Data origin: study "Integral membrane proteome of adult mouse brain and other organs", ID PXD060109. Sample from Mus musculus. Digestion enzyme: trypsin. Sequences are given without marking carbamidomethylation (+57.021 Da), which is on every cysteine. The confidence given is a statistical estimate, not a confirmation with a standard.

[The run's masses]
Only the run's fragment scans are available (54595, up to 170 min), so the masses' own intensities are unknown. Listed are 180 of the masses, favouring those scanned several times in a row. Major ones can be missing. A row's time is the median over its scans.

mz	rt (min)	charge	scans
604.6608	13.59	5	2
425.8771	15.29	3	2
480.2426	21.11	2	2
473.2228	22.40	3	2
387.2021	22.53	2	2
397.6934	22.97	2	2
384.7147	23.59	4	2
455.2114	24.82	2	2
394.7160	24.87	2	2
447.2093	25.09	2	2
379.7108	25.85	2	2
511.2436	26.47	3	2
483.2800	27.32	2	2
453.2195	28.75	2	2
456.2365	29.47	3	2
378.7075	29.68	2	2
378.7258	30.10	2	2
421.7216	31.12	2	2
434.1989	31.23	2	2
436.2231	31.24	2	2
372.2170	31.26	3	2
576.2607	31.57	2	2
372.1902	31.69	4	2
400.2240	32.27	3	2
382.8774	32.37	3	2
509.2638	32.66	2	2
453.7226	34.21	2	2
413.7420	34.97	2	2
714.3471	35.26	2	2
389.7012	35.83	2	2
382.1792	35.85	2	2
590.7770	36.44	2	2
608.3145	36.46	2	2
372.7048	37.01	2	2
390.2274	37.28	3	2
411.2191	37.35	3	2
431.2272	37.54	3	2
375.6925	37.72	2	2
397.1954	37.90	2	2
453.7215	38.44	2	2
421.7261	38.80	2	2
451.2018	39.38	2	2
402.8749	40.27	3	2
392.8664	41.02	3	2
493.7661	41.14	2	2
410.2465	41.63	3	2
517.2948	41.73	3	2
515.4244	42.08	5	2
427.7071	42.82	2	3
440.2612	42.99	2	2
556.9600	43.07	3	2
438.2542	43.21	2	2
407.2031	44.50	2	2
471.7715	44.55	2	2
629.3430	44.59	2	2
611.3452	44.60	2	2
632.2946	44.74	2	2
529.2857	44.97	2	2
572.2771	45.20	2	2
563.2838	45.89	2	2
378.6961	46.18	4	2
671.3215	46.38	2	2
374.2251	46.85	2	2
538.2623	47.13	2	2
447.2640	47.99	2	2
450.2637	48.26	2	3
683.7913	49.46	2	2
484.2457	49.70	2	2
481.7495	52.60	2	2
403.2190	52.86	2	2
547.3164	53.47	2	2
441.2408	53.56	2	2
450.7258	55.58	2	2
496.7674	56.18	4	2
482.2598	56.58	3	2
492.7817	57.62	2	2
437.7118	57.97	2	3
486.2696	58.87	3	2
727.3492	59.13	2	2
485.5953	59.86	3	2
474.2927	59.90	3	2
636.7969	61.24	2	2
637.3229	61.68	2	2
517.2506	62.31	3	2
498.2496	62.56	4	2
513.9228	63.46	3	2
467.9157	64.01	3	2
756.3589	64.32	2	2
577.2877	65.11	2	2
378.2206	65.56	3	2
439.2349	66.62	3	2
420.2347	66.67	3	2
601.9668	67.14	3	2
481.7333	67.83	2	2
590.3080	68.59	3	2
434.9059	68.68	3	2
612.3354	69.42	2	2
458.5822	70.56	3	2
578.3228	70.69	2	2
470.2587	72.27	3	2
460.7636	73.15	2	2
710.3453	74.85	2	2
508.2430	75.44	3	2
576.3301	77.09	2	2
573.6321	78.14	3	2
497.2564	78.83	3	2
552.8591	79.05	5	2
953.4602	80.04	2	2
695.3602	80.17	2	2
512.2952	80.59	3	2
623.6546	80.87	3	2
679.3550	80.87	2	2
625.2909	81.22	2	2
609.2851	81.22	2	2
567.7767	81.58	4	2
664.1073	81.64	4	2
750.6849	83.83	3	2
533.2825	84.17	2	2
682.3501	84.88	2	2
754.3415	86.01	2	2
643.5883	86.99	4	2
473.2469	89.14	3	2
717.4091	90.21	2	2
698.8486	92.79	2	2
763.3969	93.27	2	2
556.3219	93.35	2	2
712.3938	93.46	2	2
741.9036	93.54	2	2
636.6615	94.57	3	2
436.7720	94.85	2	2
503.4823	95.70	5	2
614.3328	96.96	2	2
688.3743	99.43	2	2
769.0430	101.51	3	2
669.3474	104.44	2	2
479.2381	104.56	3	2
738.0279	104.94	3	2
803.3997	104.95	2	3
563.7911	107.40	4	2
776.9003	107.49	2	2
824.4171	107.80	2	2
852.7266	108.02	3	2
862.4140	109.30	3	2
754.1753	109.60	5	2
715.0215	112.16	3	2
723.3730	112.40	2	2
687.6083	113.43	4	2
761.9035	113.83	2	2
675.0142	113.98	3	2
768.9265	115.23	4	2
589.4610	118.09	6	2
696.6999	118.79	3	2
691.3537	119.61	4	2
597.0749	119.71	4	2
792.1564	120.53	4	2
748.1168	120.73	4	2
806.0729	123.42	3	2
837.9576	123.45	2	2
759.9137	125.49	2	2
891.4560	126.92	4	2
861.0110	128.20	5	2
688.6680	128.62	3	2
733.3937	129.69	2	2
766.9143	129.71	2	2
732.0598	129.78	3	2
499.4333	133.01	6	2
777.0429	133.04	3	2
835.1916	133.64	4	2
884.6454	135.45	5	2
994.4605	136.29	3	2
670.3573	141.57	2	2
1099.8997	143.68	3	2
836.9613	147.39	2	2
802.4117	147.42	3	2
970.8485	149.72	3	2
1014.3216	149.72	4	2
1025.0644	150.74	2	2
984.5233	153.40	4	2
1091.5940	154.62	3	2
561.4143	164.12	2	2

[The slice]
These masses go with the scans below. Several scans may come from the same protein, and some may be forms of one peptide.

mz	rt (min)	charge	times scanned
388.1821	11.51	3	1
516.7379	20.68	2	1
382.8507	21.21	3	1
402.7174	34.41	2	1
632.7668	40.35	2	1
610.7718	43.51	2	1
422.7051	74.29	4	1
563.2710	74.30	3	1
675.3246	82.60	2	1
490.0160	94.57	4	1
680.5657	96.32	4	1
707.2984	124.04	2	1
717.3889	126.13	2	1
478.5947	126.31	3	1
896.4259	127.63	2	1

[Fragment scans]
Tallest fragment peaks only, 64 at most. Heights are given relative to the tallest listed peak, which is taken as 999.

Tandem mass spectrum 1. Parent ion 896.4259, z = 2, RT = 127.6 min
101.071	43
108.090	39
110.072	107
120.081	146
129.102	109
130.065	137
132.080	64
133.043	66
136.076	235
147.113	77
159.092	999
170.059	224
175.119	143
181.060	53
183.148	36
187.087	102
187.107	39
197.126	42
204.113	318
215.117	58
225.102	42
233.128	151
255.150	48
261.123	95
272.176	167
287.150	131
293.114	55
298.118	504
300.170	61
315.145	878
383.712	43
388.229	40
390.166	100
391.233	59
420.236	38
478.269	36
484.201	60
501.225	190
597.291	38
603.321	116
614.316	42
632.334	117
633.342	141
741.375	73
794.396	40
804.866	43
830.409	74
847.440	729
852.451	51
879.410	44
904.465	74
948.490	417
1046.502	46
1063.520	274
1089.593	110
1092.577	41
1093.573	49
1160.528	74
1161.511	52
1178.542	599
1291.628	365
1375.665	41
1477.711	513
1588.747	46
Rank 1: WQWIDDTPFSQNVR, probability 0.99
Source protein: C-type lectin domain family 6 member A (Clec6a, Q9JKF4)
Assignments: imm(Q) at 101.071, imm(F) at 120.081, imm(W) at 159.092, y1 at 175.119, WI-CO internal at 272.176, a2 at 287.150, b2-NH3 at 298.118, WI internal at 300.170, b2 at 315.145, y3 at 388.229, b3-NH3 at 484.201, b3 at 501.225, y5 at 603.321, b4 at 614.316, y7-NH3 at 830.409, y7 at 847.440, y8 at 948.490, y9-NH3 at 1046.502, y9 at 1063.520, y10-H2O at 1160.528, y10-NH3 at 1161.511, y10 at 1178.542, y11 at 1291.628, y12 at 1477.711, y13-NH3 at 1588.747

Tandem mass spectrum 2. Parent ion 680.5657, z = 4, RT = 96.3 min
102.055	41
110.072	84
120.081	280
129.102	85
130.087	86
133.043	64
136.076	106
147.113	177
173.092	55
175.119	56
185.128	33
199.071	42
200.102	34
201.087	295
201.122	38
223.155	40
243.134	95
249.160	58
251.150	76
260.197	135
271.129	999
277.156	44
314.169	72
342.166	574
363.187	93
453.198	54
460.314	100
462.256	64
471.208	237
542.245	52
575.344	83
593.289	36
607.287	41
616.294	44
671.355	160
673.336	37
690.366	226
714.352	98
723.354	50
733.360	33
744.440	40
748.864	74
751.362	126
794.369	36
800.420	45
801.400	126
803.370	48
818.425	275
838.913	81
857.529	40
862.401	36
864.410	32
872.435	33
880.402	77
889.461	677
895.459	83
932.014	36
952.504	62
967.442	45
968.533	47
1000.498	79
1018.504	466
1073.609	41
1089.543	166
Rank 1: LYELHTYHSSLTCFSEGTMVSEK, probability 0.99
Source protein: C-type lectin domain family 6 member A (Clec6a, Q9JKF4)
Assignments: imm(E) at 102.055, imm(H) at 110.072, imm(F) at 120.081, y1-H2O at 129.102, y1-NH3 at 130.087, imm(C(cam)) at 133.043, imm(Y) at 136.076, y1 at 147.113, y3-H2O++ at 173.092, a2 at 249.160, b2 at 277.156, y3 at 363.187, y4 at 462.256, y5 at 593.289, b10-H2O++ at 607.287, b10++ at 616.294, b12-H2O++ at 714.352, b12++ at 723.354, y7-H2O at 733.360, y7 at 751.362, b13-H2O++ at 794.369, b13++ at 803.370, y8-H2O at 862.401, y8 at 880.402, y9 at 967.442

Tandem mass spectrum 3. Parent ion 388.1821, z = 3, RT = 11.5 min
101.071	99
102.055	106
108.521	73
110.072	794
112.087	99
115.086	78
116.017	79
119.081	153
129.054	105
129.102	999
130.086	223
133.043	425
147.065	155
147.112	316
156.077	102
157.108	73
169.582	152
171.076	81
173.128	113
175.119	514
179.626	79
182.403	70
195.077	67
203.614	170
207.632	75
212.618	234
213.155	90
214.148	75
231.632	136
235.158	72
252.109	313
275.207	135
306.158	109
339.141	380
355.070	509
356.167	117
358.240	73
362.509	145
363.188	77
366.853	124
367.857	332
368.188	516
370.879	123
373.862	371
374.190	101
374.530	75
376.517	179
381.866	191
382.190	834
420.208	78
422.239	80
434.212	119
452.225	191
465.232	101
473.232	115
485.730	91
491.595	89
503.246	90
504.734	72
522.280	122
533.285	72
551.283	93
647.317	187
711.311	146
Rank 1: HNSICEM[+15.9949]KK, probability 0.99
Source protein: C-type lectin domain family 6 member A (Clec6a, Q9JKF4)
Assignments: imm(E) at 102.055, imm(H) at 110.072, y1-H2O at 129.102, y1-NH3 at 130.086, imm(C(cam)) at 133.043, y1 at 147.112, b2 at 252.109, y2 at 275.207, b3 at 339.141, y5++ at 356.167, y3 at 422.239, b4-H2O at 434.212, b4 at 452.225, y8-NH3++ at 504.734, y4 at 551.283, y5-CH4SO at 647.317, y5 at 711.311

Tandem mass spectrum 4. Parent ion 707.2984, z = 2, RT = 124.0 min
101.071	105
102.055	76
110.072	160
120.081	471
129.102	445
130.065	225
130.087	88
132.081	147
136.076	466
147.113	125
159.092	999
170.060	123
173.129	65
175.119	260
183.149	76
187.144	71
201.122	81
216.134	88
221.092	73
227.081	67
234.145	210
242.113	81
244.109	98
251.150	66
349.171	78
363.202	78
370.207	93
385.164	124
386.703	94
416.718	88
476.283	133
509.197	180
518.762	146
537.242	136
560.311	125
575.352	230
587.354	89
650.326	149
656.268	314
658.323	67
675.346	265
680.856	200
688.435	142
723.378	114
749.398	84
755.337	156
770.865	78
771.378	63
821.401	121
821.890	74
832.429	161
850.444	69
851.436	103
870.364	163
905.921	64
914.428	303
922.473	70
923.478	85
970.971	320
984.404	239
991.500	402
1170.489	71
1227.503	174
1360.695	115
Rank 1: WGWNDVFCDSK, probability 0.99
Source protein: C-type lectin domain family 6 member A (Clec6a, Q9JKF4)
Assignments: imm(F) at 120.081, y1-H2O at 129.102, y1-NH3 at 130.087, y1 at 147.113, imm(W) at 159.092, y2-H2O at 216.134, y2 at 234.145, b2 at 244.109, y3 at 349.171, y4 at 509.197, y5 at 656.268, y6 at 755.337, y7 at 870.364, y8 at 984.404, y9 at 1170.489, y10 at 1227.503

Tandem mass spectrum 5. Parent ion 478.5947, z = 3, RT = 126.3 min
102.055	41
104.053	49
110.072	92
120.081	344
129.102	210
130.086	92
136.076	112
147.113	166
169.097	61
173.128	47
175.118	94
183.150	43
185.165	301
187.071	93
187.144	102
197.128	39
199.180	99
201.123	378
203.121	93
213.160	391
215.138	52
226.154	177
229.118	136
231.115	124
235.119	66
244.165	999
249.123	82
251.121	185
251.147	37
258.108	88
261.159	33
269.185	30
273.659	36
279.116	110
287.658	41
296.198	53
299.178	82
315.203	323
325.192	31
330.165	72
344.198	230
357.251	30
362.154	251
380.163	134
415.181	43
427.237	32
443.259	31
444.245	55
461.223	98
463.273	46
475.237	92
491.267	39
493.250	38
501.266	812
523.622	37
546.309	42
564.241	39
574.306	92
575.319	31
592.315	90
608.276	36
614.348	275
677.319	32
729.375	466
Rank 1: IVMFTIDIGEAPK, probability 0.99
Source protein: Transmembrane emp24 domain-containing protein 2 (Tmed2, Q9R0Q3)
Assignments: imm(E) at 102.055, imm(M) at 104.053, imm(F) at 120.081, y1-H2O at 129.102, y1-NH3 at 130.086, y1 at 147.113, AP internal at 169.097, a2 at 185.165, GE internal at 187.071, TI-CO internal at 187.144, TI-H2O internal at 197.128, ID-CO internal at 201.123, VM-CO internal at 203.121, b2 at 213.160, TI internal at 215.138, y2-H2O at 226.154, ID internal at 229.118, VM internal at 231.115, y2 at 244.165, FT internal at 249.123, MF-CO internal at 251.121, GEA internal at 258.108, MF internal at 279.116, y3 at 315.203, TID internal at 330.165, b3 at 344.198, MFT-H2O internal at 362.154, MFT internal at 380.163, DIGE internal at 415.181, y4 at 444.245, a4 at 463.273, b4 at 491.267, MFTI internal at 493.250, y5 at 501.266, b5-H2O at 574.306, b5 at 592.315, y6 at 614.348, y7 at 729.375

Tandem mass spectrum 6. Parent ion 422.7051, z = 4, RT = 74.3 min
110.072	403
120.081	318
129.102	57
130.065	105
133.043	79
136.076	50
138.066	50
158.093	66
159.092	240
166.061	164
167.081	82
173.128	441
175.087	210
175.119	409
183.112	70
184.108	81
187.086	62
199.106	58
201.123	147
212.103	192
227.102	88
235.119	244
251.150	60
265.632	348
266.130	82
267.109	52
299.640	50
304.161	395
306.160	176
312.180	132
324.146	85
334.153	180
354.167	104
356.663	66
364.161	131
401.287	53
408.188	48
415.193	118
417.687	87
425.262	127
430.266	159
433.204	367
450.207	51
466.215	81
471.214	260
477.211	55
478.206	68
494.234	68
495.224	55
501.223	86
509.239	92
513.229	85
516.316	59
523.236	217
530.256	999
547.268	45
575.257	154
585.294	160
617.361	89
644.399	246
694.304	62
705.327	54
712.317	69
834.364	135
Rank 1: FWHPHEPNLPEER, probability 0.99
Source protein: C-type lectin domain family 6 member A (Clec6a, Q9JKF4)
Assignments: imm(H) at 110.072, imm(F) at 120.081, y1-NH3 at 158.093, imm(W) at 159.092, y1 at 175.119, PN-CO internal at 184.108, PN internal at 212.103, b3-H2O++ at 227.102, HP internal at 235.119, y4++ at 265.632, HE internal at 267.109, y2 at 304.161, a2 at 306.160, WH internal at 324.146, b2 at 334.153, PHE internal at 364.161, y3-H2O at 415.193, b6++ at 417.687, y3 at 433.204, b7++ at 466.215, b3 at 471.214, HEPN internal at 478.206, HPHE internal at 501.223, y4-NH3 at 513.229, b8++ at 523.236, y4 at 530.256, PHEPN internal at 575.257, b5 at 705.327, b6 at 834.364

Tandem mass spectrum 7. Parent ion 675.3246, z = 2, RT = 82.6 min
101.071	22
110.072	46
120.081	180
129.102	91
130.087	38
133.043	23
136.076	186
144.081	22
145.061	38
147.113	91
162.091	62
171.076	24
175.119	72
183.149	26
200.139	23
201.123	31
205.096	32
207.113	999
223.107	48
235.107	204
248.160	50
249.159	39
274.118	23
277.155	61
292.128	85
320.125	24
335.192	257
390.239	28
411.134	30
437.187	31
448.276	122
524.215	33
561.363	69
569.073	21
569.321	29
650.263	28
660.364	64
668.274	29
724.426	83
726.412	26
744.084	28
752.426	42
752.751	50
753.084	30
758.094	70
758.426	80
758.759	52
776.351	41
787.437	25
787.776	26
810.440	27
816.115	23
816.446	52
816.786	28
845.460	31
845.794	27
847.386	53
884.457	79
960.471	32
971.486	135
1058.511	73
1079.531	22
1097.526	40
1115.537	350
Rank 1: SFGSSCYLISTK, probability 0.99
Source protein: C-type lectin domain family 6 member A (Clec6a, Q9JKF4)
Assignments: imm(F) at 120.081, y1-H2O at 129.102, y1-NH3 at 130.087, imm(C(cam)) at 133.043, imm(Y) at 136.076, GS internal at 145.061, y1 at 147.113, IS internal at 201.123, FG internal at 205.096, a2 at 207.113, b2 at 235.107, y2 at 248.160, YL-CO internal at 249.159, b3-H2O at 274.118, YL internal at 277.155, b3 at 292.128, y3 at 335.192, YLI internal at 390.239, SCY internal at 411.134, CYL internal at 437.187, y4 at 448.276, SCYL internal at 524.215, y5 at 561.363, y6 at 724.426, y7 at 884.457, y8 at 971.486, y9 at 1058.511, y10-H2O at 1097.526, y10 at 1115.537

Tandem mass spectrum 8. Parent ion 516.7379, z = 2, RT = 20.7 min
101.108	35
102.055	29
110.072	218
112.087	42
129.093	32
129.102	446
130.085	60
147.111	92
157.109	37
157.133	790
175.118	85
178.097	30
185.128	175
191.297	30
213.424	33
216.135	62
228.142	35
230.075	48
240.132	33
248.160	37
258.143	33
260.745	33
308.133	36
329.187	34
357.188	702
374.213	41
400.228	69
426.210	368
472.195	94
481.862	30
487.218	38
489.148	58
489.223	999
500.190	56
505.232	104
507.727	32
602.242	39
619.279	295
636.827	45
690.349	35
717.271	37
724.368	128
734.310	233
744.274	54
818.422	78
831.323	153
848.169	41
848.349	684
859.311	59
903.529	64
Rank 1: AINDNTNS[+27.9949]R, probability 0.55; alternatively AINDNT[+27.9949]NSR, probability 0.35
Source protein: Transmembrane emp24 domain-containing protein 2 (Tmed2, Q9R0Q3)
Assignments under the best match: imm(R-NH3) at 112.087, y1-H2O at 157.109, a2 at 157.133, y1 at 175.118, b2 at 185.128, y4-H2O at 487.218, y4 at 505.232, p-H2O++ at 507.727, y5-NH3 at 602.242, y5 at 619.279, y6-NH3 at 717.271, y6 at 734.310, y7-NH3 at 831.323, y7 at 848.349

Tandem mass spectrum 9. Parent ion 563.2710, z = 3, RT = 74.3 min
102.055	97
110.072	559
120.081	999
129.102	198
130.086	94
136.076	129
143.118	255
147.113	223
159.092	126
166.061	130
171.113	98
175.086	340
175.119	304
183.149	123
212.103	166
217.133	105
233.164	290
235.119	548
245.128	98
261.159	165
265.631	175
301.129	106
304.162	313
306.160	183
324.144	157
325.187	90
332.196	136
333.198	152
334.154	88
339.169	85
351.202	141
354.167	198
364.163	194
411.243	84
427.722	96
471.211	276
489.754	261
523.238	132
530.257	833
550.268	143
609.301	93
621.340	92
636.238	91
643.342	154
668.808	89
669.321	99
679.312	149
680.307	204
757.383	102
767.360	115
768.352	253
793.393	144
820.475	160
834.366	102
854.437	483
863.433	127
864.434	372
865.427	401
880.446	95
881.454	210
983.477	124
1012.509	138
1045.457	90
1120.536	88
Same neutral mass as scan 6, in a different charge state and at about the same time. Shared peaks include that scan's b2, b3, b6, b8++, y1, y2, y4 and y4++.
Rank 1: FWHPHEPNLPEER, probability 0.99
Source protein: C-type lectin domain family 6 member A (Clec6a, Q9JKF4)
Assignments: imm(E) at 102.055, imm(H) at 110.072, imm(F) at 120.081, imm(W) at 159.092, y1 at 175.119, PN internal at 212.103, HP internal at 235.119, y4++ at 265.631, y2 at 304.162, a2 at 306.160, WH internal at 324.144, PNL internal at 325.187, b2 at 334.154, PHE internal at 364.163, y7++ at 427.722, b3 at 471.211, b8++ at 523.238, y4 at 530.257, y10++ at 609.301, y5 at 643.342, y11-NH3++ at 669.321, y6 at 757.383, b6 at 834.366, y7 at 854.437, y8 at 983.477, b8 at 1045.457, y9 at 1120.536

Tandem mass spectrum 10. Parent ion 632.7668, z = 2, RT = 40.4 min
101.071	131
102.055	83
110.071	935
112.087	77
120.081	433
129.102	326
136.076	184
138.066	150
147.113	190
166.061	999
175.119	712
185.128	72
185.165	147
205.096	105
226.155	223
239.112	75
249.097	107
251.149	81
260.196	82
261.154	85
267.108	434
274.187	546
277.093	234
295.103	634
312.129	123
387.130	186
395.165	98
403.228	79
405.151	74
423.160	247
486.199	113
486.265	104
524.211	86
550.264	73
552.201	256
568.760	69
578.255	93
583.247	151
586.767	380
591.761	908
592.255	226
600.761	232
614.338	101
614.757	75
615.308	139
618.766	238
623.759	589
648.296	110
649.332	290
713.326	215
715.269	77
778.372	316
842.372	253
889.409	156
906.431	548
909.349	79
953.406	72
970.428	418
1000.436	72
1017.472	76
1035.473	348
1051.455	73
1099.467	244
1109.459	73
Rank 1: [+27.9949]-HEQEYM[+15.9949]EVR, probability 0.90
Source protein: Transmembrane emp24 domain-containing protein 2 (Tmed2, Q9R0Q3)
Assignments: imm(Q) at 101.071, imm(E) at 102.055, imm(H) at 110.071, imm(R-NH3) at 112.087, imm(Y) at 136.076, a1 at 138.066, b1 at 166.061, y1 at 175.119, a2 at 267.108, y2 at 274.187, b2-H2O at 277.093, b2 at 295.103, a3 at 395.165, y3 at 403.228, b3-H2O at 405.151, b3 at 423.160, y4-CH4SO at 486.265, a4 at 524.211, y4 at 550.264, b4 at 552.201, p-H2O++ at 623.759, y5-CH4SO at 649.332, y5 at 713.326, b5 at 715.269, y6-CH4SO at 778.372, y6 at 842.372, y7-CH4SO at 906.431, y7-NH3 at 953.406, y7 at 970.428, y8-CH4SO at 1035.473, y8 at 1099.467

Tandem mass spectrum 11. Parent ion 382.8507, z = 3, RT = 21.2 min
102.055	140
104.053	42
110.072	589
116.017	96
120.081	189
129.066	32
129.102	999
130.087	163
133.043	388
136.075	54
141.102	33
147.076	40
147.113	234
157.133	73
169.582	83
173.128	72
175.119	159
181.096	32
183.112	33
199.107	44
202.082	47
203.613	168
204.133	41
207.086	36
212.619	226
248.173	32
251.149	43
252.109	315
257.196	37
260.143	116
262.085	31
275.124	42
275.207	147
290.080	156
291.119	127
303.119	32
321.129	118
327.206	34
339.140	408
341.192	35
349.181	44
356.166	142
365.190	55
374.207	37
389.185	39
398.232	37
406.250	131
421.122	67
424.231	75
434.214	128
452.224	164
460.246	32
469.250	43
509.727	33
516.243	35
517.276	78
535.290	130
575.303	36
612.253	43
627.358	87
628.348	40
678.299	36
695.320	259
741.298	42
Compared with scan 3, the neutral mass is about 15.99 Da lighter. Shared peaks include that scan's b2, b3, b4, y1 and y2. Moved by the same mass: that scan's y3 to 406.250, y4 to 535.290, y5 to 695.320.
Rank 1: HNSICEMKK, probability 0.99
Source protein: C-type lectin domain family 6 member A (Clec6a, Q9JKF4)
Assignments: imm(E) at 102.055, imm(M) at 104.053, imm(H) at 110.072, y1-H2O at 129.102, y1-NH3 at 130.087, imm(C(cam)) at 133.043, y1 at 147.113, NS internal at 202.082, b2 at 252.109, y2-H2O at 257.196, MK internal at 260.143, CE-CO internal at 262.085, y2 at 275.207, CE internal at 290.080, b3-H2O at 321.129, b3 at 339.140, EMK internal at 389.185, y3 at 406.250, CEM internal at 421.122, a4 at 424.231, b4-H2O at 434.214, b4 at 452.224, y4-H2O at 517.276, y4 at 535.290, b5 at 612.253, y5-NH3 at 678.299, y5 at 695.320, b6 at 741.298

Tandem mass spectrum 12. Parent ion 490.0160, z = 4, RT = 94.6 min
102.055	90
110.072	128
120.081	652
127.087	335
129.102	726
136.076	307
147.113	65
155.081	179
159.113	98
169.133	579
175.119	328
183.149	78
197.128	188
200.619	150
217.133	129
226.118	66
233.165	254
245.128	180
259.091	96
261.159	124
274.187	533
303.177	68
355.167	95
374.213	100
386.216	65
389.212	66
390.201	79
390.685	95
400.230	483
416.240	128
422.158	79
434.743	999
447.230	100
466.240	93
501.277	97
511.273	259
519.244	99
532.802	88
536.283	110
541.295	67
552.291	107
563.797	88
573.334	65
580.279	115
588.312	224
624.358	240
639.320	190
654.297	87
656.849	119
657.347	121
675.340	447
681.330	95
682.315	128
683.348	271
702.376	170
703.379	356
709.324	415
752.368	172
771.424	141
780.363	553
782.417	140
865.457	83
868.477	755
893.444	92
Rank 1: RPPDNEALPVPFLHAQR, probability 0.99
Source protein: GPI-anchor transamidase component PIGT (Pigt, Q8BXQ2)
Assignments: imm(E) at 102.055, imm(H) at 110.072, imm(F) at 120.081, PV-CO internal at 169.133, y1 at 175.119, PV internal at 197.128, PF-CO internal at 217.133, PF internal at 245.128, y2 at 303.177, b6++ at 355.167, y3 at 374.213, y6++ at 386.216, b7++ at 390.685, y7++ at 434.743, b8++ at 447.230, b4 at 466.240, y4 at 511.273, y9++ at 532.802, y14+++ at 536.283, b15+++ at 552.291, b5 at 580.279, y5 at 624.358, a6 at 681.330, b6 at 709.324, a7 at 752.368, y6 at 771.424, b7 at 780.363, a8 at 865.457, y7 at 868.477, b8 at 893.444
Another precursor seems to contribute: FLEEYLSSTPQR/3 at m/z 490.58, with b2 at 261.159, b3 at 390.201, y3 at 400.230, y4 at 501.277, b4 at 519.244, y5 at 588.312, y6 at 675.340

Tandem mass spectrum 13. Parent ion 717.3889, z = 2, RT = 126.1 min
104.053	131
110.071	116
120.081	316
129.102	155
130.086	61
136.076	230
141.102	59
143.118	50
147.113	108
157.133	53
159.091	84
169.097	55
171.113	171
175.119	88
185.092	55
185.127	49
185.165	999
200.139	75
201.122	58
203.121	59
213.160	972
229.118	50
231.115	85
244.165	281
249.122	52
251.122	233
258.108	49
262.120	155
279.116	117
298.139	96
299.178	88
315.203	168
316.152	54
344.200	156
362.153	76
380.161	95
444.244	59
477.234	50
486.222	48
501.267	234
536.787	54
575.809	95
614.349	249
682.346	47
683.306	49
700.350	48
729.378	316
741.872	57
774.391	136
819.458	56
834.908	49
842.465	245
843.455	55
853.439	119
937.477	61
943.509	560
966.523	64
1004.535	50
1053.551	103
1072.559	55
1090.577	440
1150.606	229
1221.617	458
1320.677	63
Same neutral mass as scan 5, at another charge and at about the same time. Shared peaks include scan 5's b3, y1, y2, y3, y4, y5, y6 and y7.
Rank 1: IVMFTIDIGEAPK, probability 0.99
Source protein: Transmembrane emp24 domain-containing protein 2 (Tmed2, Q9R0Q3)
Assignments: imm(M) at 104.053, imm(F) at 120.081, y1-H2O at 129.102, y1-NH3 at 130.086, AP-CO internal at 141.102, IG-CO internal at 143.118, y1 at 147.113, AP internal at 169.097, IG internal at 171.113, a2 at 185.165, ID-CO internal at 201.122, VM-CO internal at 203.121, b2 at 213.160, ID internal at 229.118, VM internal at 231.115, y2 at 244.165, FT internal at 249.122, MF-CO internal at 251.122, GEA internal at 258.108, MF internal at 279.116, EAP internal at 298.139, y3 at 315.203, b3 at 344.200, MFT-H2O internal at 362.153, MFT internal at 380.161, y4 at 444.244, FTID internal at 477.234, y5 at 501.267, y10-H2O++ at 536.787, y6 at 614.349, y7 at 729.378, y8 at 842.465, y9 at 943.509, y10-H2O at 1072.559, y10 at 1090.577, y11 at 1221.617, y12 at 1320.677

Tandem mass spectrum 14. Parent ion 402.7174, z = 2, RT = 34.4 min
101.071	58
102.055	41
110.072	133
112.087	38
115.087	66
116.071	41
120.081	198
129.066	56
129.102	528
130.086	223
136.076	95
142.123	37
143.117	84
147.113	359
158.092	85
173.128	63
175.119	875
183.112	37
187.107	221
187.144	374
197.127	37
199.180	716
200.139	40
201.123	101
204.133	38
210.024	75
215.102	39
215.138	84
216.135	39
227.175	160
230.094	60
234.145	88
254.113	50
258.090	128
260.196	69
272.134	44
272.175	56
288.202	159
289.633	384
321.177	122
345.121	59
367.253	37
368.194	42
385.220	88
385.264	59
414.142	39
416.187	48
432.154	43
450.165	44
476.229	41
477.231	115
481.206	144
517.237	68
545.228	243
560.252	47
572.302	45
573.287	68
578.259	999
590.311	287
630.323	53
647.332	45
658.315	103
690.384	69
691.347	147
Rank 1: LLPCSSK, probability 0.99
Source protein: GPI-anchor transamidase component PIGT (Pigt, Q8BXQ2)
Assignments: y1-H2O at 129.102, y1-NH3 at 130.086, y1 at 147.113, a2 at 199.180, y2-H2O at 216.135, b2 at 227.175, y2 at 234.145, y5++ at 289.633, y3 at 321.177, PCS internal at 345.121, PCSS internal at 432.154, y4 at 481.206, y5-H2O at 560.252, y5 at 578.259, a6 at 630.323, b6 at 658.315, y6 at 691.347

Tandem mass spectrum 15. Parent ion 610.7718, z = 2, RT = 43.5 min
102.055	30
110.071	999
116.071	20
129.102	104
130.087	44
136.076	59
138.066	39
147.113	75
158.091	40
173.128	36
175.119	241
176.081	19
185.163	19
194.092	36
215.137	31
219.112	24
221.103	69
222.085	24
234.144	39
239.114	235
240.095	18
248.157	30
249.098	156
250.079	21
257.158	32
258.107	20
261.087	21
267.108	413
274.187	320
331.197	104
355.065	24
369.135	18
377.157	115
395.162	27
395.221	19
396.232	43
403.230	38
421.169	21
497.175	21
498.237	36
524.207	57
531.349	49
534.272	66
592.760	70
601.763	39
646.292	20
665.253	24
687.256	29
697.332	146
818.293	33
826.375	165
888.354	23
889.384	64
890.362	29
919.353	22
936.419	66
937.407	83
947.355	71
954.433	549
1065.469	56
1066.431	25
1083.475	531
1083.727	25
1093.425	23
Relative to scan 10, the neutral mass is about 43.99 Da lighter. The peaks in common include scan 10's y1, y2 and y3.
Rank 1: HEQEYMEVR, probability 0.99
Source protein: Transmembrane emp24 domain-containing protein 2 (Tmed2, Q9R0Q3)
Assignments: imm(E) at 102.055, imm(H) at 110.071, imm(Y) at 136.076, y1-NH3 at 158.091, y1 at 175.119, a2 at 239.114, b2-H2O at 249.098, y2-NH3 at 257.158, EQ internal at 258.107, b2 at 267.108, y2 at 274.187, b3-H2O at 377.157, b3 at 395.162, y3 at 403.230, QEY internal at 421.169, b4 at 524.207, y4 at 534.272, p-H2O++ at 601.763, y5 at 697.332, y6 at 826.375, y7-H2O at 936.419, y7-NH3 at 937.407, b7 at 947.355, y7 at 954.433, y8-H2O at 1065.469, y8 at 1083.475

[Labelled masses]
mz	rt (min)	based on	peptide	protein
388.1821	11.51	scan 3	HNSICEM[+15.9949]KK	Clec6a
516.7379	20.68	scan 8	AINDNTNS[+27.9949]R (site uncertain)	Tmed2
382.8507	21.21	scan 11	HNSICEMKK	Clec6a
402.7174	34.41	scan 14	LLPCSSK	Pigt
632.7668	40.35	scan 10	[+27.9949]-HEQEYM[+15.9949]EVR	Tmed2
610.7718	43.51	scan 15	HEQEYMEVR	Tmed2
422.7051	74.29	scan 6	FWHPHEPNLPEER	Clec6a
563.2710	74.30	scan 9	FWHPHEPNLPEER	Clec6a
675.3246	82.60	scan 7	SFGSSCYLISTK	Clec6a
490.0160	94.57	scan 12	RPPDNEALPVPFLHAQR	Pigt
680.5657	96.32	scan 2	LYELHTYHSSLTCFSEGTMVSEK	Clec6a
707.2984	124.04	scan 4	WGWNDVFCDSK	Clec6a
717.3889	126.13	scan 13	IVMFTIDIGEAPK	Tmed2
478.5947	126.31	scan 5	IVMFTIDIGEAPK	Tmed2
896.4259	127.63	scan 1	WQWIDDTPFSQNVR	Clec6a

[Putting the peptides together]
- Scans 1, 2, 3, 4, 6, 7, 9 and 11: 6 peptides of C-type lectin domain family 6 member A (Clec6a, Q9JKF4). These scans cover residues 52-74, 85-96, 149-175 and 187-206 of its 209 residues.
- Scans 5, 8, 10, 13 and 15: 3 peptides of Transmembrane emp24 domain-containing protein 2 (Tmed2, Q9R0Q3). These scans cover residues 105-117, 146-154 and 160-168 of its 201 residues.
- Scans 12 and 14: 2 peptides of GPI-anchor transamidase component PIGT (Pigt, Q8BXQ2). These scans cover residues 196-202 and 344-360 of its 582 residues.